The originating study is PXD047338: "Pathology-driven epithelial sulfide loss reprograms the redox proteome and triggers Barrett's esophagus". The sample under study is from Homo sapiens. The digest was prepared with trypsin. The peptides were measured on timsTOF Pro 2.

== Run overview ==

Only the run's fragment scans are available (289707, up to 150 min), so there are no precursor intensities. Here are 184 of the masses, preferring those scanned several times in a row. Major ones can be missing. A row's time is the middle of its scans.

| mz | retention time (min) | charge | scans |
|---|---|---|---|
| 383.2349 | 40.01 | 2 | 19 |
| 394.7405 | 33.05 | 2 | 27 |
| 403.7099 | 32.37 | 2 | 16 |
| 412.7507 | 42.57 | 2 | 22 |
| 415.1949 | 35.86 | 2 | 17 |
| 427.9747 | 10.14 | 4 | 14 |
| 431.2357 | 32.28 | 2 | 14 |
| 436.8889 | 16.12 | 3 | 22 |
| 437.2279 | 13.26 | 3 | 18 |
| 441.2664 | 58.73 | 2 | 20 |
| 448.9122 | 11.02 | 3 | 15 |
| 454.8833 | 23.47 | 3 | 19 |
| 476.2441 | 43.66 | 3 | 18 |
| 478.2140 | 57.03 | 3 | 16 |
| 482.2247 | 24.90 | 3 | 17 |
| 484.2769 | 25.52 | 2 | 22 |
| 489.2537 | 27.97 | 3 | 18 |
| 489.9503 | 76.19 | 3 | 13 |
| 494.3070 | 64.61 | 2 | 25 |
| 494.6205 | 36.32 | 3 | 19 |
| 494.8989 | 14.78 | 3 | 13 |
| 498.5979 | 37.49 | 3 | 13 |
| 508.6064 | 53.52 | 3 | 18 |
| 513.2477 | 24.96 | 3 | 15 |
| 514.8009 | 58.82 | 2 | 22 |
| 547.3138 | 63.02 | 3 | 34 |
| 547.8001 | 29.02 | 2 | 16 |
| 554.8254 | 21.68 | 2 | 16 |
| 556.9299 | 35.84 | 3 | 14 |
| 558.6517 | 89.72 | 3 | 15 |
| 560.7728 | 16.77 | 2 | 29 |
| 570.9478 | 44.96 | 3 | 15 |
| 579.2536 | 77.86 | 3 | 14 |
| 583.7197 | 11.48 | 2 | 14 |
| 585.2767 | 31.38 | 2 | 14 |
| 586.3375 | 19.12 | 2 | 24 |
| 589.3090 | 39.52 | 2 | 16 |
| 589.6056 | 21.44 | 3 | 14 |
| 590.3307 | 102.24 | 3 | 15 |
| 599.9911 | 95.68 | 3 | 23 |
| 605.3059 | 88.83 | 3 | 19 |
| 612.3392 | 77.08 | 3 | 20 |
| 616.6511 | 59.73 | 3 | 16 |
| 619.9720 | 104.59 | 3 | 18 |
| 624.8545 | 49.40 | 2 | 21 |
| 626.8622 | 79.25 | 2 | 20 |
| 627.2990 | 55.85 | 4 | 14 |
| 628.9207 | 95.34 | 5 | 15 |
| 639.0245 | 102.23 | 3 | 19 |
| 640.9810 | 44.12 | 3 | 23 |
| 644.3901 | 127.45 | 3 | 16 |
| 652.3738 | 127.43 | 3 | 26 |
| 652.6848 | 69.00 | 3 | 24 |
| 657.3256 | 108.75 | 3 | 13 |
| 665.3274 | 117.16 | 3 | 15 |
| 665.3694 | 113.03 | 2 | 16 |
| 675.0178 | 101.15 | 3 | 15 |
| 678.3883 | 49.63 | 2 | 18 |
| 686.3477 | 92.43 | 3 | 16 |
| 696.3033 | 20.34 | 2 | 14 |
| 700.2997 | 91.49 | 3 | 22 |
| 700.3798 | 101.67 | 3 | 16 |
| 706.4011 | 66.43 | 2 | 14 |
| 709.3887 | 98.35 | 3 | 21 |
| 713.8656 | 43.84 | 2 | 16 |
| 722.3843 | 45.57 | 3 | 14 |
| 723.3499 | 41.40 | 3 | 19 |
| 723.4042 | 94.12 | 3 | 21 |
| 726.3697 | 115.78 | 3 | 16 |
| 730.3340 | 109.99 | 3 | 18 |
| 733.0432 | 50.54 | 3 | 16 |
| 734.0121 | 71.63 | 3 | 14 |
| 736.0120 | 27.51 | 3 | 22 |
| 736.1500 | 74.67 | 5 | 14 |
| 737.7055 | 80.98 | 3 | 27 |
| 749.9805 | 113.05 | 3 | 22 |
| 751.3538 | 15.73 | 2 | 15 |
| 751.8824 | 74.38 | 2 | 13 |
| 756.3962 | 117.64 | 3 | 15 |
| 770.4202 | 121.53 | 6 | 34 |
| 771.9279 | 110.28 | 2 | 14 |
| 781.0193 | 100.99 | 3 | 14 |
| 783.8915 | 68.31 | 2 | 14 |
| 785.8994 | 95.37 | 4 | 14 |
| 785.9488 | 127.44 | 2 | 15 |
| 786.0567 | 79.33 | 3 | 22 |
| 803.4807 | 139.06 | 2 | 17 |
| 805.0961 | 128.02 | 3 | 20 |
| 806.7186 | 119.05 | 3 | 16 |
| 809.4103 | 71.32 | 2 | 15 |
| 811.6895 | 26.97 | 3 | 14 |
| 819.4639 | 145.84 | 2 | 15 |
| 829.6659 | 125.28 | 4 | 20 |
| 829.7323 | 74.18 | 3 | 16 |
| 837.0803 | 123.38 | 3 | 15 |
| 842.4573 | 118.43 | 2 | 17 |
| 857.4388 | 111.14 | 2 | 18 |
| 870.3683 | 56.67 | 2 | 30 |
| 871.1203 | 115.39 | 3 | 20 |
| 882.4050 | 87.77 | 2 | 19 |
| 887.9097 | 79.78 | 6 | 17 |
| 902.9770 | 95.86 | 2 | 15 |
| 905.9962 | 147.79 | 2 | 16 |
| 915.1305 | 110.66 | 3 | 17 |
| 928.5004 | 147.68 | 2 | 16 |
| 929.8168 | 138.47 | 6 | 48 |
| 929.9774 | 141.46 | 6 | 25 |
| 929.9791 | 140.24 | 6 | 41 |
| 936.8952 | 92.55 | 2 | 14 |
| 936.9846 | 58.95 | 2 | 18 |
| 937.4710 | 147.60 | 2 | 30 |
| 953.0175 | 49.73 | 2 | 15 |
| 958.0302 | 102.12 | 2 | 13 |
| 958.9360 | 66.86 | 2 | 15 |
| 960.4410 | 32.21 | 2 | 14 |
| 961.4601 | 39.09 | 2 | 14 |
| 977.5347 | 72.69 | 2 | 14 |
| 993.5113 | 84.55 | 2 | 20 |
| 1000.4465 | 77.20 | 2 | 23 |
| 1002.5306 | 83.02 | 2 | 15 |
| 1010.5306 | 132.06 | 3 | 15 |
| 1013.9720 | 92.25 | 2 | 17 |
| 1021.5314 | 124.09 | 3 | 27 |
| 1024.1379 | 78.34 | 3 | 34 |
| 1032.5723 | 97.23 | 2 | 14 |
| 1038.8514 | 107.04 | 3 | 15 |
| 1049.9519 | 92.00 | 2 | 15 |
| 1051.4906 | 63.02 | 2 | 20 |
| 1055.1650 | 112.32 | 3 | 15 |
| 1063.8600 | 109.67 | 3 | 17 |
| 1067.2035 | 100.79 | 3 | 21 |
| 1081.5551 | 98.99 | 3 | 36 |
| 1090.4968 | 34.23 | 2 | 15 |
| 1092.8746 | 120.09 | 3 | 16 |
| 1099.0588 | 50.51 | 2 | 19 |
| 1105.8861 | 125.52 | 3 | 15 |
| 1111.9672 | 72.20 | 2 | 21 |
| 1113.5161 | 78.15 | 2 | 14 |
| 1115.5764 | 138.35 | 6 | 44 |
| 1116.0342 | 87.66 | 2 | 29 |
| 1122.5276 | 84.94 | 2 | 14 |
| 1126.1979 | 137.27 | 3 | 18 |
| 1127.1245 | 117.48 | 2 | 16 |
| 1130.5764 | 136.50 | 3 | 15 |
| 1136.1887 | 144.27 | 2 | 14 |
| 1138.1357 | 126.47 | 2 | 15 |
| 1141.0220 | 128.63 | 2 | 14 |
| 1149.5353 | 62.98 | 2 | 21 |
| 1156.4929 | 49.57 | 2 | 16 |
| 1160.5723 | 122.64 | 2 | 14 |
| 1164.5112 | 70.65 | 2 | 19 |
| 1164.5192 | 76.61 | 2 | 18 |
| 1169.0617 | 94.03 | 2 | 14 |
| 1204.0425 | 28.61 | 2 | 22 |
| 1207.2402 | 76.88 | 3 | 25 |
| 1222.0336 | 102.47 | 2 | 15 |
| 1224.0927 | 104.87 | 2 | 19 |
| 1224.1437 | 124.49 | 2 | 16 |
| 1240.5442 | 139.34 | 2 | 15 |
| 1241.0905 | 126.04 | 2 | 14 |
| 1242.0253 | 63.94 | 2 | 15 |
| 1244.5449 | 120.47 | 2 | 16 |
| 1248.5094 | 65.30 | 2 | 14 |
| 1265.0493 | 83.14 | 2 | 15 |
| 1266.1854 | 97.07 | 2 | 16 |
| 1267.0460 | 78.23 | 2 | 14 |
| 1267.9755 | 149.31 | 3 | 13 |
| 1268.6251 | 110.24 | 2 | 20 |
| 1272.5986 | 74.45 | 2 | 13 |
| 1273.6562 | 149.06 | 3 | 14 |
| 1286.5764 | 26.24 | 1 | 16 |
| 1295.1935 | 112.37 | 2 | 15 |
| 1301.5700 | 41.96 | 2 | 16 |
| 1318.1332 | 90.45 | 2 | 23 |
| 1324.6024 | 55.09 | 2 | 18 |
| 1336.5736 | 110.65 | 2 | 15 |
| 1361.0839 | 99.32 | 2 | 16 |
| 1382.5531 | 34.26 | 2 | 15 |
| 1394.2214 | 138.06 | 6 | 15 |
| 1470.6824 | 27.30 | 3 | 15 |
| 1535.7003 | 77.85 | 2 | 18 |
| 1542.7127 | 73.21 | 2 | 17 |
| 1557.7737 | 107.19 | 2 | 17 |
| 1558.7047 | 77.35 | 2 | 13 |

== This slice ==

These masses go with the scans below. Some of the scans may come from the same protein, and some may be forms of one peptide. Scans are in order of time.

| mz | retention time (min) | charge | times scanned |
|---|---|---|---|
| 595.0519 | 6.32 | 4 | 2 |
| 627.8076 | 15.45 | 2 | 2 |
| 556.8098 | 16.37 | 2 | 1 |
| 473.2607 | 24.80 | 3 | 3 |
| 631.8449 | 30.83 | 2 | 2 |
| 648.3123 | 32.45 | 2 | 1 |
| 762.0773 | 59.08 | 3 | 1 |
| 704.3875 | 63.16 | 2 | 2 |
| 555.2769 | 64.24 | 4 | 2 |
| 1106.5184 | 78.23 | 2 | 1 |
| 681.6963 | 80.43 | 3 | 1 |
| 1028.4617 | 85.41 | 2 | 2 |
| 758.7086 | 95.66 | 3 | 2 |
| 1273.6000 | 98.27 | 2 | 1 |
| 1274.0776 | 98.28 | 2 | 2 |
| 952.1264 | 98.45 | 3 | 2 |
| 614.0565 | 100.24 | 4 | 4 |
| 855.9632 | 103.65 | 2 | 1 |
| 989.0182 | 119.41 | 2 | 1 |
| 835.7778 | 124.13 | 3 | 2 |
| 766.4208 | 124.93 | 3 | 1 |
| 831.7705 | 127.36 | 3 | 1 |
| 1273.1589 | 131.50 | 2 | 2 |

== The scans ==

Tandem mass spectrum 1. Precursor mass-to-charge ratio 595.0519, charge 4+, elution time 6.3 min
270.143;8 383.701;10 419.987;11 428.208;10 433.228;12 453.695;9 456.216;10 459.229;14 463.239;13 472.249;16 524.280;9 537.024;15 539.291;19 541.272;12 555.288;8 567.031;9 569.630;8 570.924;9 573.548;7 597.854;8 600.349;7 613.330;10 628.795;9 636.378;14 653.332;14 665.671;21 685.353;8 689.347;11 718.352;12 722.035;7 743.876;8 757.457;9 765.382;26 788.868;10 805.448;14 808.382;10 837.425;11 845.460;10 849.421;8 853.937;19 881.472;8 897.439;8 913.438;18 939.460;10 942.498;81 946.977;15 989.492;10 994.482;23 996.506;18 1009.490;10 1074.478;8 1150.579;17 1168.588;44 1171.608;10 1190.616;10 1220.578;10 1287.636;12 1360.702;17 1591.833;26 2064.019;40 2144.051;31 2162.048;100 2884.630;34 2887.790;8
Assignment: SKPATGEPQKGQPEPAKDQQQK
Confidence: very likely
Other contenders: none
Protein: RNA-binding protein 28 (RBM28, Q9NW13)
Peak identities: 845.460: y7 | 942.498: y8 | 1168.588: y10 | 853.937: y15^2 | 569.630: y15^3 | 946.977: y17^2 | 2162.048: y20 | 541.272: b11^2 | 718.352: b14^2 | 463.239: y8-17^2 | 1150.579: y10-18 | 1591.833: y14-18 | 2144.051: y20-18 | 524.280: b6-18 | 653.332: b7-18 | 270.143: internal PAT | 539.291: internal PQKGQ

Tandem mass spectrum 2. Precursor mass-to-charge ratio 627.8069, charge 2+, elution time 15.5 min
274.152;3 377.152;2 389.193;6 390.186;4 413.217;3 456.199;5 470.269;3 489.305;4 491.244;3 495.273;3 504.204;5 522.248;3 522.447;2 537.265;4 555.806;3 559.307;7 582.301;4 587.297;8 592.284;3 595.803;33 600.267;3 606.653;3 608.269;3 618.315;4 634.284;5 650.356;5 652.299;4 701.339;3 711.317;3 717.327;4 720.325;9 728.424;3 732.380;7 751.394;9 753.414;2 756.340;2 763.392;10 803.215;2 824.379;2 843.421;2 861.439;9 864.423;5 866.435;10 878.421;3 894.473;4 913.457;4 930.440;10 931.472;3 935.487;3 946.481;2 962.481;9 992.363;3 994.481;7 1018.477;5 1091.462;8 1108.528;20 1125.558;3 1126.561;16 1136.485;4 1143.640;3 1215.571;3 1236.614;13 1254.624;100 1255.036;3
Assignment: M(ox)LQDTKDIM(ox)K
Confidence: very likely
Other contenders: none
Protein: Actin-binding protein WASF2 (WASF2, Q9Y6W5)
Peak identities: 650.356: y5 | 751.394: y6 | 866.435: y7 | 994.481: y8 | 389.193: b3 | 504.204: b4 | 1091.462: b9-17 | 595.803: prec-64^2

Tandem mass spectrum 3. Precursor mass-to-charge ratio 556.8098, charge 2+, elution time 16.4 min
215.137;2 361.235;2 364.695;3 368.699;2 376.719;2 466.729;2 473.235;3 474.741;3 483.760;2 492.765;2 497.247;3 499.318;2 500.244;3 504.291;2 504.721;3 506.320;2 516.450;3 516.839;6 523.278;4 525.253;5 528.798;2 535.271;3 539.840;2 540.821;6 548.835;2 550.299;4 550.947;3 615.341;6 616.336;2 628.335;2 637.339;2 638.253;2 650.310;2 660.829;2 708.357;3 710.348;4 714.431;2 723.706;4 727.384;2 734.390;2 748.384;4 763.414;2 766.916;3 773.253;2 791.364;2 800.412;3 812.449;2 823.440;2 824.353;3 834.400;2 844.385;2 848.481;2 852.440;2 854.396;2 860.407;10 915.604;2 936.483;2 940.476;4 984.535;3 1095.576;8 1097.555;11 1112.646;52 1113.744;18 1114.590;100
Assignment: none found

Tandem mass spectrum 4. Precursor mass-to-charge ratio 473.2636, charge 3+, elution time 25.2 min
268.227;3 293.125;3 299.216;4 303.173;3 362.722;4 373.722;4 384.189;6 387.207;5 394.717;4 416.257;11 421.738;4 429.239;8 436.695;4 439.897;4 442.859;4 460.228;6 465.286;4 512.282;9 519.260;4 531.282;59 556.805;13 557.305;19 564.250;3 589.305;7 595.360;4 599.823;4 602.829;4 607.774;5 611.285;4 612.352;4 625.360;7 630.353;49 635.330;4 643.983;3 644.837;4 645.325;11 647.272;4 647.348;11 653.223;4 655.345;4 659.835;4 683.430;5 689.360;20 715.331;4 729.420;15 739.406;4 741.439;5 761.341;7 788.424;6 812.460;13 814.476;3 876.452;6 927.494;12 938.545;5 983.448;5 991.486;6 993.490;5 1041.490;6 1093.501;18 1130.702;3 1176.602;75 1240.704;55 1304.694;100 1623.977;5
Assignment: LKGKDM(ox)VVDIQR
Confidence: near certain
Other contenders: none
Protein: Nuclear migration protein nudC (NUDC, Q9Y266)
Peak identities: 303.173: y2 | 416.257: y3 | 531.282: y4 | 630.353: y5 | 729.420: y6 | 876.452: y7 | 991.486: y8 | 1176.602: y10 | 1304.694: y11 | 689.360: b6 | 788.424: b7 | 394.717: b7^2 | 612.352: y5-18 | 812.460: y7-64 | 625.360: b6-64 | 429.239: internal KGKD

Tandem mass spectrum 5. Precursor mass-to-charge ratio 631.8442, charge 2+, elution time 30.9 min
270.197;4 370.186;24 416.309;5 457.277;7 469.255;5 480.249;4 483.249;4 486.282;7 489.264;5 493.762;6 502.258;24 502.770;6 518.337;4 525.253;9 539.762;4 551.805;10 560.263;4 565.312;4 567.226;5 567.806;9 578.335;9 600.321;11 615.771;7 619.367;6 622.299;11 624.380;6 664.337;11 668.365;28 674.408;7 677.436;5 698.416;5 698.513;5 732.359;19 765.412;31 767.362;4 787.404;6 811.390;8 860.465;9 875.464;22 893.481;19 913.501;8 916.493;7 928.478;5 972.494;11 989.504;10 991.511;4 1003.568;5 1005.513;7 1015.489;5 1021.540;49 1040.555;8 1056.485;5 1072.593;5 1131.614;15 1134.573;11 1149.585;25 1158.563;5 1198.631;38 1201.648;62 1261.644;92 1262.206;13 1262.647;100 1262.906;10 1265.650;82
Assignment: IQQQFSDLKR
Confidence: near certain
Other contenders: none
Protein: Pre-mRNA-processing factor 6 (PRPF6, O94906)
Peak identities: 765.412: y6 | 893.481: y7 | 1021.540: y8 | 1149.585: y9 | 732.359: b6 | 875.464: y7-18 | 502.258: y8-18^2 | 502.770: y8-17^2 | 480.249: b4-18

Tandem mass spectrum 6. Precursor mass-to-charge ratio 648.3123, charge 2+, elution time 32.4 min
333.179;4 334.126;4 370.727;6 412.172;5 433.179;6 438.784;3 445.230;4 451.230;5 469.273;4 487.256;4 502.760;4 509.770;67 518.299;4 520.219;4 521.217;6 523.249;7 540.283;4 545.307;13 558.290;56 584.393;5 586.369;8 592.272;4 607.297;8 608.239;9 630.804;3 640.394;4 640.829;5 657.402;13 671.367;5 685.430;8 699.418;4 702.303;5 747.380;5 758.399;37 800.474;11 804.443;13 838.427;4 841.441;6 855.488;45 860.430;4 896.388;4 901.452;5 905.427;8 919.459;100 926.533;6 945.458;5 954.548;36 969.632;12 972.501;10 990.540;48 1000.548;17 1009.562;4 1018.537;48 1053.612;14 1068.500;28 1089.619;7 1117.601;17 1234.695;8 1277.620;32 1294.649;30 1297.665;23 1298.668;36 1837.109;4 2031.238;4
Assignment: QVYM(ox)SLPQGEK
Confidence: near certain
Other contenders: none
Protein: Glutamine synthetase (GLUL, P15104)
Peak identities: 333.179: y3 | 558.290: y5 | 671.367: y6 | 758.399: y7 | 905.427: y8 | 1068.500: y9 | 540.283: y5-18 | 841.441: y8-64 | 520.219: b4-18 | 608.239: b5-17 | 945.458: b8-18

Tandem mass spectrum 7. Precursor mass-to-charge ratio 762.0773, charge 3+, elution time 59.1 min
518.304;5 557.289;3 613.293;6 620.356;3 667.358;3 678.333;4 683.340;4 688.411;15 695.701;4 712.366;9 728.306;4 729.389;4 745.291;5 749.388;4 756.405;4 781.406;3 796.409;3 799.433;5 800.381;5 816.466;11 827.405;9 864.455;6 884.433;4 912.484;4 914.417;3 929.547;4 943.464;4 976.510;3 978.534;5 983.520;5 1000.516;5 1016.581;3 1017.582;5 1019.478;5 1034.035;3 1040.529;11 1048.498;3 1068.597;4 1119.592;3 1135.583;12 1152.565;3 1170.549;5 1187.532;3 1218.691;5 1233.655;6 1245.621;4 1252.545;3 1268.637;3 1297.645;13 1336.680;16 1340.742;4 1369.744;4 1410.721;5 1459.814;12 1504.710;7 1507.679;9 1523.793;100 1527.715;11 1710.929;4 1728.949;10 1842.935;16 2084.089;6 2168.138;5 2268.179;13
Assignment: VTQLDPKEEEVSLQGINTRK
Confidence: near certain
Other contenders: none
Protein: Actin-binding protein WASF2 (WASF2, Q9Y6W5)
Peak identities: 518.304: y4 | 688.411: y6 | 816.466: y7 | 929.547: y8 | 1016.581: y9 | 864.455: y15^2 | 1842.935: y16 | 978.534: y17^2 | 2084.089: y18 | 557.289: b5 | 1040.529: b9 | 1268.637: b11 | 678.333: b12^2 | 827.405: b15^2 | 799.433: y7-17 | 1710.929: y15-17 | 1034.035: y18-17^2 | 2168.138: y19-17 | 756.405: prec-17^3

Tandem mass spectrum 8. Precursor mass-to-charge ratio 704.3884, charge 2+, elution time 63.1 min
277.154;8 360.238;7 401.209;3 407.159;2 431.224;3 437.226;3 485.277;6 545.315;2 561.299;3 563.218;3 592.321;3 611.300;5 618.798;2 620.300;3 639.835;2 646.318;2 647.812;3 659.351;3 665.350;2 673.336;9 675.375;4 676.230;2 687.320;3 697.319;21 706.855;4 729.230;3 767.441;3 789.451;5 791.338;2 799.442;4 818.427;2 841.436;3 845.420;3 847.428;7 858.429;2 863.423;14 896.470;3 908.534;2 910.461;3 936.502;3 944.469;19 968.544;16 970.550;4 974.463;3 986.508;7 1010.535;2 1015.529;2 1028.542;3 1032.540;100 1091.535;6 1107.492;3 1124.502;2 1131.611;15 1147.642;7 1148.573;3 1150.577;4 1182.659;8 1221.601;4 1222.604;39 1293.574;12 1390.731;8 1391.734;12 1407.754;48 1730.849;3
Assignment: YIVPM(ox)LTVDGKR
Confidence: very likely
Other contenders: none
Protein: Aldo-keto reductase family 1 member A1 (AKR1A1, P14550)
Peak identities: 360.238: y3 | 675.375: y6 | 1032.540: y9 | 1131.611: y10 | 277.154: b2 | 620.300: b5 | 968.544: y9-64 | 1015.529: y9-17 | 1407.754: prec

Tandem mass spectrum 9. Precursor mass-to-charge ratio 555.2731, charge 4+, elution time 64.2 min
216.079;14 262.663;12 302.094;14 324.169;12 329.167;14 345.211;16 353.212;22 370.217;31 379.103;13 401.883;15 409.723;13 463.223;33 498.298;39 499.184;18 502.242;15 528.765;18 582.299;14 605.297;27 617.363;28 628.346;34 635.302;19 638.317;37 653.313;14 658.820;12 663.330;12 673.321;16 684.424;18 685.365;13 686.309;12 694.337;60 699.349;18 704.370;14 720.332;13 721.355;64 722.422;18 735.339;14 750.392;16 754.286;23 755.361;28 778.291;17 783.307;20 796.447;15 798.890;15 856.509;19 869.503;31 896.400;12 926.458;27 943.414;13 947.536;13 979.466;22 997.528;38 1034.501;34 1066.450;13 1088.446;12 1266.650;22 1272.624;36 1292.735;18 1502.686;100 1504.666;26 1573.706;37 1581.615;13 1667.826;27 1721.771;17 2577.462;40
Assignment: KQIQFADDM(ox)QEFTKFPTK
Confidence: very likely
Other contenders: none
Protein: S-adenosylhomocysteine hydrolase-like protein 1 (AHCYL1, O43865)
Peak identities: 345.211: y3 | 997.528: y8 | 1272.624: y10 | 694.337: y11^2 | 463.223: y11^3 | 1502.686: y12 | 1573.706: y13 | 498.298: b4 | 353.212: b3-17 | 628.346: b5-17 | 302.094: internal ADD

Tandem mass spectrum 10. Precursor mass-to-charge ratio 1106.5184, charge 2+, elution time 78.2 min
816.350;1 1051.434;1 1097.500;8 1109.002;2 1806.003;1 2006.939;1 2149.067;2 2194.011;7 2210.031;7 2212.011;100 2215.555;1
Assignment: ELGGESNFGDALLDAGESM(ox)KR
Confidence: toss-up
Other contenders: none
Protein: Endophilin-A2 (SH3GL1, Q99961), if the peptide is right
Peak identities: 816.350: b8-18 | 1097.500: prec-18^2 | 2212.011: prec

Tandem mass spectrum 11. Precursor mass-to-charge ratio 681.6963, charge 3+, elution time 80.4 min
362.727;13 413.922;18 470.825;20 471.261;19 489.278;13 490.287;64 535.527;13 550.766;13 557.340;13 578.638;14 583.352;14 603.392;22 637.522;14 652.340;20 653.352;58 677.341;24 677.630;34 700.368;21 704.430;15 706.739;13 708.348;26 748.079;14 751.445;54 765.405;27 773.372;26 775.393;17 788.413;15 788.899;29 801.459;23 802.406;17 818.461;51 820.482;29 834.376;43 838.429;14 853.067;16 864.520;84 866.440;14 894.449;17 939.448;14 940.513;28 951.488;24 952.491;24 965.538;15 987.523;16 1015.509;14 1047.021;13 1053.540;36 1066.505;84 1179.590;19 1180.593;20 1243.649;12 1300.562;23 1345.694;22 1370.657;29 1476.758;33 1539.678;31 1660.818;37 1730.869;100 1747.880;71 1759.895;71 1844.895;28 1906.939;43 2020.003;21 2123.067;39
Assignment: VGLKGQPAIIDGELYNEVK
Confidence: very likely
Other contenders: none
Protein: Nuclear migration protein nudC (NUDC, Q9Y266)
Peak identities: 652.340: y5 | 765.405: y6 | 894.449: y7 | 951.488: y8 | 1066.505: y9 | 1179.590: y10 | 583.352: b6 | 751.445: b8 | 864.520: b9 | 471.261: y4-18 | 1345.694: y12-18 | 952.491: y8 13C | 1180.593: y10 13C

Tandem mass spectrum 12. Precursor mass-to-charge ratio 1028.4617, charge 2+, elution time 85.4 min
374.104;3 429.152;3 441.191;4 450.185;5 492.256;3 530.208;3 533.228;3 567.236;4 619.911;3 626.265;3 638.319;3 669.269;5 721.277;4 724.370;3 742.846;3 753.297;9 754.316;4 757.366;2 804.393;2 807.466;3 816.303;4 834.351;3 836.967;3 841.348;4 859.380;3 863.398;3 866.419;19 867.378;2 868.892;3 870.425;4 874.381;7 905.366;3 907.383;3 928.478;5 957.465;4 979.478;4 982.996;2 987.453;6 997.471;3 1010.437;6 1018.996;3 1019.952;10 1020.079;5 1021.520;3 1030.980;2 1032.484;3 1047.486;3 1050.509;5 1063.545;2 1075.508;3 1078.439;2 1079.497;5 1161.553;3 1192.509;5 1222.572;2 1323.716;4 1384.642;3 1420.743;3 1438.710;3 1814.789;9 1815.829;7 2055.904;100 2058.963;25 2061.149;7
Assignment: ELGGESNFGDALLDAGESM(ox)K
Confidence: very likely
Other contenders: none
Protein: Endophilin-A2 (SH3GL1, Q99961)
Peak identities: 567.236: y5 | 753.297: y7 | 979.478: y9 | 1050.509: y10 | 1222.572: y12 | 907.383: y18^2 | 834.351: b8 | 1032.484: y10-18 | 841.348: y16-18^2 | 669.269: b7-18 | 1019.952: prec-17^2

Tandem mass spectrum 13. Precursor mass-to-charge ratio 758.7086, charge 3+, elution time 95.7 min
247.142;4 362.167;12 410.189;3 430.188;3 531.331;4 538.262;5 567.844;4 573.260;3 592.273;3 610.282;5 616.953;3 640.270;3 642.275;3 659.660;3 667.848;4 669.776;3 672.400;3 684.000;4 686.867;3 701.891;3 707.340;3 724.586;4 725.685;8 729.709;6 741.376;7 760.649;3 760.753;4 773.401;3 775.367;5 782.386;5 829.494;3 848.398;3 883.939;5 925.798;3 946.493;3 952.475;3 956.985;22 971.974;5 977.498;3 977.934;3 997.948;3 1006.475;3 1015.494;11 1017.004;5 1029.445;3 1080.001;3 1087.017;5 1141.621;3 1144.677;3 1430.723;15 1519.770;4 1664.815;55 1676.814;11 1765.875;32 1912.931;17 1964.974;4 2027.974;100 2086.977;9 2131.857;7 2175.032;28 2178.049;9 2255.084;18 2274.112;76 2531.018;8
Assignment: VFDFTFSPEEM(ox)KQLNALNK
Confidence: very likely
Other contenders: none
Protein: Aldo-keto reductase family 1 member A1 (AKR1A1, P14550)
Peak identities: 672.400: y6 | 1430.723: y12 | 1664.815: y14 | 1765.875: y15 | 1912.931: y16 | 956.985: y16^2 | 2027.974: y17 | 2175.032: y18 | 725.685: y18^3 | 247.142: b2 | 362.167: b3 | 610.282: b5 | 707.340: y12-17^2 | 592.273: b5-18 | 2274.112: prec

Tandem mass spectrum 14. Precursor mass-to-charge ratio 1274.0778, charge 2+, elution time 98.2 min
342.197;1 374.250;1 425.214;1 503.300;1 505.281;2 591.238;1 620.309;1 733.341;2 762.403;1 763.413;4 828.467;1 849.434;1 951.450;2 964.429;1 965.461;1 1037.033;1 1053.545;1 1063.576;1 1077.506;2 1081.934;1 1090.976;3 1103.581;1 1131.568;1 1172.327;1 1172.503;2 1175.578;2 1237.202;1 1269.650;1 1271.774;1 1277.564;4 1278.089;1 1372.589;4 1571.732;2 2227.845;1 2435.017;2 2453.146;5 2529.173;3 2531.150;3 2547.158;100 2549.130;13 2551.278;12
Assignment: not identified

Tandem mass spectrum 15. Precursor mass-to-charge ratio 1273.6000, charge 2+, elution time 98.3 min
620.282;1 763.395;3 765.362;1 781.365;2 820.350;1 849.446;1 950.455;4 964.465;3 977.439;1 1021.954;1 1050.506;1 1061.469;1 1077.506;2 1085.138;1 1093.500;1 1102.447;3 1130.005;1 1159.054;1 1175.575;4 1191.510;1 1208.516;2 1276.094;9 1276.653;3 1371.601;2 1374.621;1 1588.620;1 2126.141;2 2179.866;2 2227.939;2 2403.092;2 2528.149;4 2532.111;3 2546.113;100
Assignment: LVEYDIDEVVYDEDSPYQNIK
Confidence: very likely
Other contenders: none
Protein: Spermine synthase (SMS, P52788)
Peak identities: 849.446: y7 | 964.465: y8 | 1093.500: y9 | 1371.601: y11 | 620.282: b5 | 977.439: b8 | 1175.575: b10 | 1191.510: y10-17 | 1208.516: y20-17^2

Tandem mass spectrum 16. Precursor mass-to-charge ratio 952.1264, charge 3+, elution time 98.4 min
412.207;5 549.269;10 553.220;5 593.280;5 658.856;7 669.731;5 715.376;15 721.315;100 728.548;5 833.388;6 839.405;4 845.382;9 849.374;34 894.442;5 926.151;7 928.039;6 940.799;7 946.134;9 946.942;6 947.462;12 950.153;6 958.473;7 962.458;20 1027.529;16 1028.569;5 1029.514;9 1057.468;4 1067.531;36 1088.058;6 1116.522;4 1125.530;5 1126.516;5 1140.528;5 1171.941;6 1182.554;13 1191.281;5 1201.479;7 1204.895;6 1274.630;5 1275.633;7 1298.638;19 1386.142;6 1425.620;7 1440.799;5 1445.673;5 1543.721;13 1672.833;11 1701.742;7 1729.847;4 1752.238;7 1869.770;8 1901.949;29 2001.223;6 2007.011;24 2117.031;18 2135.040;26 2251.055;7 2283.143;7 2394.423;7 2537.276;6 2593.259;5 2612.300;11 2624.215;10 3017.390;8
Assignment: NRQEGLM(ox)IASSLLNEGYLQPAGDM(ox)SK
Confidence: very likely
Other contenders: none
Protein: Pleckstrin (PLEK, P08567)
Peak identities: 553.220: y5 | 721.315: y7 | 849.374: y8 | 962.458: y9 | 1125.530: y10 | 1182.554: y11 | 1425.620: y13 | 845.382: b7 | 958.473: b8 | 1029.514: b9 | 715.376: b13^2 | 1672.833: b15 | 1729.847: b16 | 1067.531: b19^2 | 593.280: b11-18^2 | 1298.638: b12-18 | 2117.031: b19-17 | 946.134: prec-18^3

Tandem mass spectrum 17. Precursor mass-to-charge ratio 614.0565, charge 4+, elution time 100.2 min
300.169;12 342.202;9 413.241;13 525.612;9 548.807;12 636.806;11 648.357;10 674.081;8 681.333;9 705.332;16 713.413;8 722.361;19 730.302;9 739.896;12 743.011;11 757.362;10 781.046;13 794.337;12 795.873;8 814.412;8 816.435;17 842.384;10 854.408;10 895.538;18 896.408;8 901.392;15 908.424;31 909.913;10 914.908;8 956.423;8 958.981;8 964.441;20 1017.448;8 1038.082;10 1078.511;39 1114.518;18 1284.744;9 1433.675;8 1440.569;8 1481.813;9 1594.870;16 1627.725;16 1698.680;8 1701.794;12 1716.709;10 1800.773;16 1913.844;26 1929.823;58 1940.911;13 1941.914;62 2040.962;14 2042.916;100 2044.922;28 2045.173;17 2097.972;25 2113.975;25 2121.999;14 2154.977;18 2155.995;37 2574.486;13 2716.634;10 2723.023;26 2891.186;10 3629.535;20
Assignment: none found

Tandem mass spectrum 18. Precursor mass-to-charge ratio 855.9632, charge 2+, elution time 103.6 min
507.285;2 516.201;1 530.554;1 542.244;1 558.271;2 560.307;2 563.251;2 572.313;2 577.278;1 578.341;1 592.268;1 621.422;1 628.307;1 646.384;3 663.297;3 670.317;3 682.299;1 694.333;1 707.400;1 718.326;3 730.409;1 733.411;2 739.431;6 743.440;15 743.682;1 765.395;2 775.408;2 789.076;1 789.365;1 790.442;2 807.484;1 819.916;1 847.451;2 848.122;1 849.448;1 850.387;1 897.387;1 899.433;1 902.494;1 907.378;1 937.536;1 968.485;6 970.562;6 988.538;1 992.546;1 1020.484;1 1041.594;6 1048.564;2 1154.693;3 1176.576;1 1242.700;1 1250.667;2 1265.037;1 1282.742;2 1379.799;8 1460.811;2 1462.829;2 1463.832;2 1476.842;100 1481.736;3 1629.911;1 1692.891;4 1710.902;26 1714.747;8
Assignment: M(ox)SPPQLALNPSALLSR
Confidence: very likely
Other contenders: MSP(ox)PQLALNPSALLSR (long shot)
Positional isomers that this scan does not fully resolve.
Protein: Fetuin-B (FETUB, Q9UGM5)
Peak identities under the best match: 646.384: y6 | 743.440: y7 | 970.562: y9 | 1041.594: y10 | 1154.693: y11 | 1282.742: y12 | 1379.799: y13 | 1476.842: y14 | 670.317: b6 | 968.485: b9 | 730.409: y14-17^2 | 790.442: b8-64 | 847.451: prec-17^2 | 1710.902: prec

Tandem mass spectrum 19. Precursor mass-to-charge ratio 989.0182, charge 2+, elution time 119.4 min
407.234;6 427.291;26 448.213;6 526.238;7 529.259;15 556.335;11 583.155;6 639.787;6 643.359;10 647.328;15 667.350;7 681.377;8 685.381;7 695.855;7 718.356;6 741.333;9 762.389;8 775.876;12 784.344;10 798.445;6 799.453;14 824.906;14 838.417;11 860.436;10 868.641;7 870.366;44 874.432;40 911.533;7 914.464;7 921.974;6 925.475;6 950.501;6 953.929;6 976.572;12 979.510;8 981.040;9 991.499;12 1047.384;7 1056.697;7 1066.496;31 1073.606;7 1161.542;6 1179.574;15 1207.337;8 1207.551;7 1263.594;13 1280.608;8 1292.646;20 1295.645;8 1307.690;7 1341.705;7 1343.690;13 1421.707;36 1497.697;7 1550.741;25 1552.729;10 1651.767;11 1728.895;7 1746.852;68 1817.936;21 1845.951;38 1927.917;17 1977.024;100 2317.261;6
Assignment: AWRDPDEPVLLEEPVVL
Confidence: near certain
Other contenders: none
Protein: Aldo-keto reductase family 1 member A1 (AKR1A1, P14550)
Peak identities: 427.291: y4 | 556.335: y5 | 685.381: y6 | 798.445: y7 | 911.533: y8 | 529.259: b4 | 741.333: b6 | 870.366: b7 | 1066.496: b9 | 1179.574: b10 | 1292.646: b11 | 1421.707: b12 | 1550.741: b13 | 775.876: b13^2 | 1746.852: b15 | 1845.951: b16 | 914.464: b16-18^2 | 1817.936: a16 | 1977.024: prec | 681.377: internal PVLLEE

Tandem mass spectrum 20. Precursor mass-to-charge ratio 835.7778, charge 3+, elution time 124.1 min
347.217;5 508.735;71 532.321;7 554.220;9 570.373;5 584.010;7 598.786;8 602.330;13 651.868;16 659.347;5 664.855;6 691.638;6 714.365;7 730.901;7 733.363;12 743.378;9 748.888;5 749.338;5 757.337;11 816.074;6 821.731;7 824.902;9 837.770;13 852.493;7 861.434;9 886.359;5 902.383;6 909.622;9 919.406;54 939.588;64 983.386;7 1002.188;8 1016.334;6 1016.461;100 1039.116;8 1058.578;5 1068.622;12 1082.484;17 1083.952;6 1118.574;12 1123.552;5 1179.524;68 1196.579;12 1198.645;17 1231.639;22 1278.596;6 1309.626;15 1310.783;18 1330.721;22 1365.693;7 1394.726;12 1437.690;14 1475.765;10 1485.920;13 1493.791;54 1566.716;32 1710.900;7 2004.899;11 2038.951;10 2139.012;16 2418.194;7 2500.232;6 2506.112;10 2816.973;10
Assignment: AW(ox)RDPDEPVLLEEPVVLALAEK
Confidence: long shot
Other contenders: AWRDP(ox)DEPVLLEEPVVLALAEK (long shot)
Positional isomers that this scan does not fully resolve.
Protein: Aldo-keto reductase family 1 member A1 (AKR1A1, P14550), if the peptide is right
Peak identities under the best match: 939.588: y9 | 1068.622: y10 | 757.337: b6 | 886.359: b7 | 1082.484: b9 | 1437.690: b12 | 1566.716: b13

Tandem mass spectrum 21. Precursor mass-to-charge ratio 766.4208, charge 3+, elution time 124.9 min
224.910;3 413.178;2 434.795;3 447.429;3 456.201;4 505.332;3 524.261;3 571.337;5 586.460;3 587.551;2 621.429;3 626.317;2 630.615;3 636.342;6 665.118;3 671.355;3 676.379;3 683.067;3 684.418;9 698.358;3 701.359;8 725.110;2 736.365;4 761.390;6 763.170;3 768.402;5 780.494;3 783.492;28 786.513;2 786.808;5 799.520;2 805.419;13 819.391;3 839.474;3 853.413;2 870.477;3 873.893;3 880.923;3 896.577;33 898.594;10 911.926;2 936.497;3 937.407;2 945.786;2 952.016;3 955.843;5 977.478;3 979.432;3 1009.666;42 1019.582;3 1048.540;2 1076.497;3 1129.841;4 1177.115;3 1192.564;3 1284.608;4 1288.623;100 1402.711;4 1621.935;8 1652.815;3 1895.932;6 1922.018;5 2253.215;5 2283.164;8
Assignment: KELSLLVLLPDDGVELSTVEK
Confidence: very likely
Other contenders: none
Protein: Serpin B9 (SERPINB9, P50453)
Peak identities: 676.379: y6 | 805.419: y7 | 1288.623: y12 | 701.359: y13^2 | 571.337: b5 | 684.418: b6 | 783.492: b7 | 896.577: b8 | 1009.666: b9 | 505.332: b9^2 | 1621.935: b15

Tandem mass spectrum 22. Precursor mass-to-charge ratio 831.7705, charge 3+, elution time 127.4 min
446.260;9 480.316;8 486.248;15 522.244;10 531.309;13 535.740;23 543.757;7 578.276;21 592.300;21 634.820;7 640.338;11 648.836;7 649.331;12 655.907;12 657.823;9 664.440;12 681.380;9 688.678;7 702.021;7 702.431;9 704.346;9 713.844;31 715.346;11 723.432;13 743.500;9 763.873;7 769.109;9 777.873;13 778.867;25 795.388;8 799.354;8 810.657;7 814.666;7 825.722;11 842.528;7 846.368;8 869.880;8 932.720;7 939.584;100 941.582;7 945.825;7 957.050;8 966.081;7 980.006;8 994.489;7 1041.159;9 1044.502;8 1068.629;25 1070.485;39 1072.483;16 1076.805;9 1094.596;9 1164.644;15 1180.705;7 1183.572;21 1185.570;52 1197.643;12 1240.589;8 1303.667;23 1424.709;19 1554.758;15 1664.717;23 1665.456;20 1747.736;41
Assignment: AW(kyn)RDPDEPVLLEEPVVLALAEK
Confidence: long shot
Other contenders: none
Protein: Aldo-keto reductase family 1 member A1 (AKR1A1, P14550), if the peptide is right
Peak identities: 531.309: y5 | 842.528: y8 | 939.584: y9 | 1068.629: y10 | 1070.485: b9 | 535.740: b9^2 | 1183.572: b10 | 592.300: b10^2 | 648.836: b11^2 | 1554.758: b13 | 777.873: b13^2 | 704.346: b12-18^2 | 480.316: internal PVVLA | 681.380: internal PVLLEE

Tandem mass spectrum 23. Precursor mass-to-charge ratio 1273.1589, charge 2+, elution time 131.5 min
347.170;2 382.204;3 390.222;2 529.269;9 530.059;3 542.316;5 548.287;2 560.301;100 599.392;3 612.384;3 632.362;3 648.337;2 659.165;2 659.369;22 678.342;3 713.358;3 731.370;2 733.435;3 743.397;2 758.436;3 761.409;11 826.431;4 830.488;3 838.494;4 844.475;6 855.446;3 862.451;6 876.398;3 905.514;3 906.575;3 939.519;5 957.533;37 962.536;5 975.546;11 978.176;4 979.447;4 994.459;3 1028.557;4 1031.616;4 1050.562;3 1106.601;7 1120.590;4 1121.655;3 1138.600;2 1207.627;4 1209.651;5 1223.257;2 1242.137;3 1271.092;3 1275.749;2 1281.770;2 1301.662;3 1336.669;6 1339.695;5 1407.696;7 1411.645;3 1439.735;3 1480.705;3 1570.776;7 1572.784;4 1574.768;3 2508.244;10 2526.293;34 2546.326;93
Assignment: GAAFLSITTIYAETGSGFVVPSASAK
Confidence: near certain
Other contenders: none
Protein: 2,4-dienoyl-CoA reductase [(3E)-enoyl-CoA-producing], mitochondrial (DECR1, Q16698)
Peak identities: 560.301: y6 | 659.369: y7 | 758.436: y8 | 905.514: y9 | 962.536: y10 | 1106.601: y12 | 1207.627: y13 | 1336.669: y14 | 1407.696: y15 | 1570.776: y16 | 347.170: b4 | 761.409: b8 | 862.451: b9 | 975.546: b10 | 1138.600: b11 | 1209.651: b12 | 1439.735: b14 | 529.269: b6-18 | 743.397: b8-18 | 957.533: b10-18 | 1120.590: b11-18

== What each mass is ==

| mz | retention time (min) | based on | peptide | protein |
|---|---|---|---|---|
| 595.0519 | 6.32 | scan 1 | SKPATGEPQKGQPEPAKDQQQK | RBM28 |
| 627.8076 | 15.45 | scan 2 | M(ox)LQDTKDIM(ox)K | WASF2 |
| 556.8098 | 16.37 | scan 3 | no label | - |
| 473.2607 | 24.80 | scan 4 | LKGKDM(ox)VVDIQR | NUDC |
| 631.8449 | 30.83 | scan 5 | IQQQFSDLKR | PRPF6 |
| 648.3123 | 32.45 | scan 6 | QVYM(ox)SLPQGEK | GLUL |
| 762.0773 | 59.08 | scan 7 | VTQLDPKEEEVSLQGINTRK | WASF2 |
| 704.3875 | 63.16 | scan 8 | YIVPM(ox)LTVDGKR | AKR1A1 |
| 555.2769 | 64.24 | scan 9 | KQIQFADDM(ox)QEFTKFPTK | AHCYL1 |
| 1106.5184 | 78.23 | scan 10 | ELGGESNFGDALLDAGESM(ox)KR (uncertain) | SH3GL1, if the peptide is right |
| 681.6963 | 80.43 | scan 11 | VGLKGQPAIIDGELYNEVK | NUDC |
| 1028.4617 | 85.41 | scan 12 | ELGGESNFGDALLDAGESM(ox)K | SH3GL1 |
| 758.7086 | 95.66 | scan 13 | VFDFTFSPEEM(ox)KQLNALNK | AKR1A1 |
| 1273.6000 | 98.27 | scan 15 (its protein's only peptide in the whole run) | LVEYDIDEVVYDEDSPYQNIK | SMS (rests on one peptide) |
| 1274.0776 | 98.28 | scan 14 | no label | - |
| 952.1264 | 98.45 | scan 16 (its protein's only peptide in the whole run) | NRQEGLM(ox)IASSLLNEGYLQPAGDM(ox)SK | PLEK (rests on one peptide) |
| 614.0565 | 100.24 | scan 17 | no label | - |
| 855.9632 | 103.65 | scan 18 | M(ox)SPPQLALNPSALLSR (site uncertain) | FETUB |
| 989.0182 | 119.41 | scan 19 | AWRDPDEPVLLEEPVVL | AKR1A1 |
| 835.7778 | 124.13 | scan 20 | AW(ox)RDPDEPVLLEEPVVLALAEK (only a guess) | AKR1A1, if the peptide is right |
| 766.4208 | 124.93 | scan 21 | KELSLLVLLPDDGVELSTVEK | SERPINB9 |
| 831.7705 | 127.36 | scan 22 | AW(kyn)RDPDEPVLLEEPVVLALAEK (only a guess) | AKR1A1, if the peptide is right |
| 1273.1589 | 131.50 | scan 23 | GAAFLSITTIYAETGSGFVVPSASAK | DECR1 |

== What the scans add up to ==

- Scans 2 and 7: 2 peptides of Actin-binding protein WASF2 (WASF2, Q9Y6W5). These scans cover residues 79-98 and 164-173 of its 498 residues.
- Scans 4 and 11: 2 peptides of Nuclear migration protein nudC (NUDC, Q9Y266). These scans cover residues 193-204 and 209-227 of its 331 residues.
- Scans 8, 13 and 19: 3 peptides of Aldo-keto reductase family 1 member A1 (AKR1A1, P14550). These scans cover residues 219-235, 276-294 and 298-309 of its 325 residues. Scans 20 and 22 may belong here too.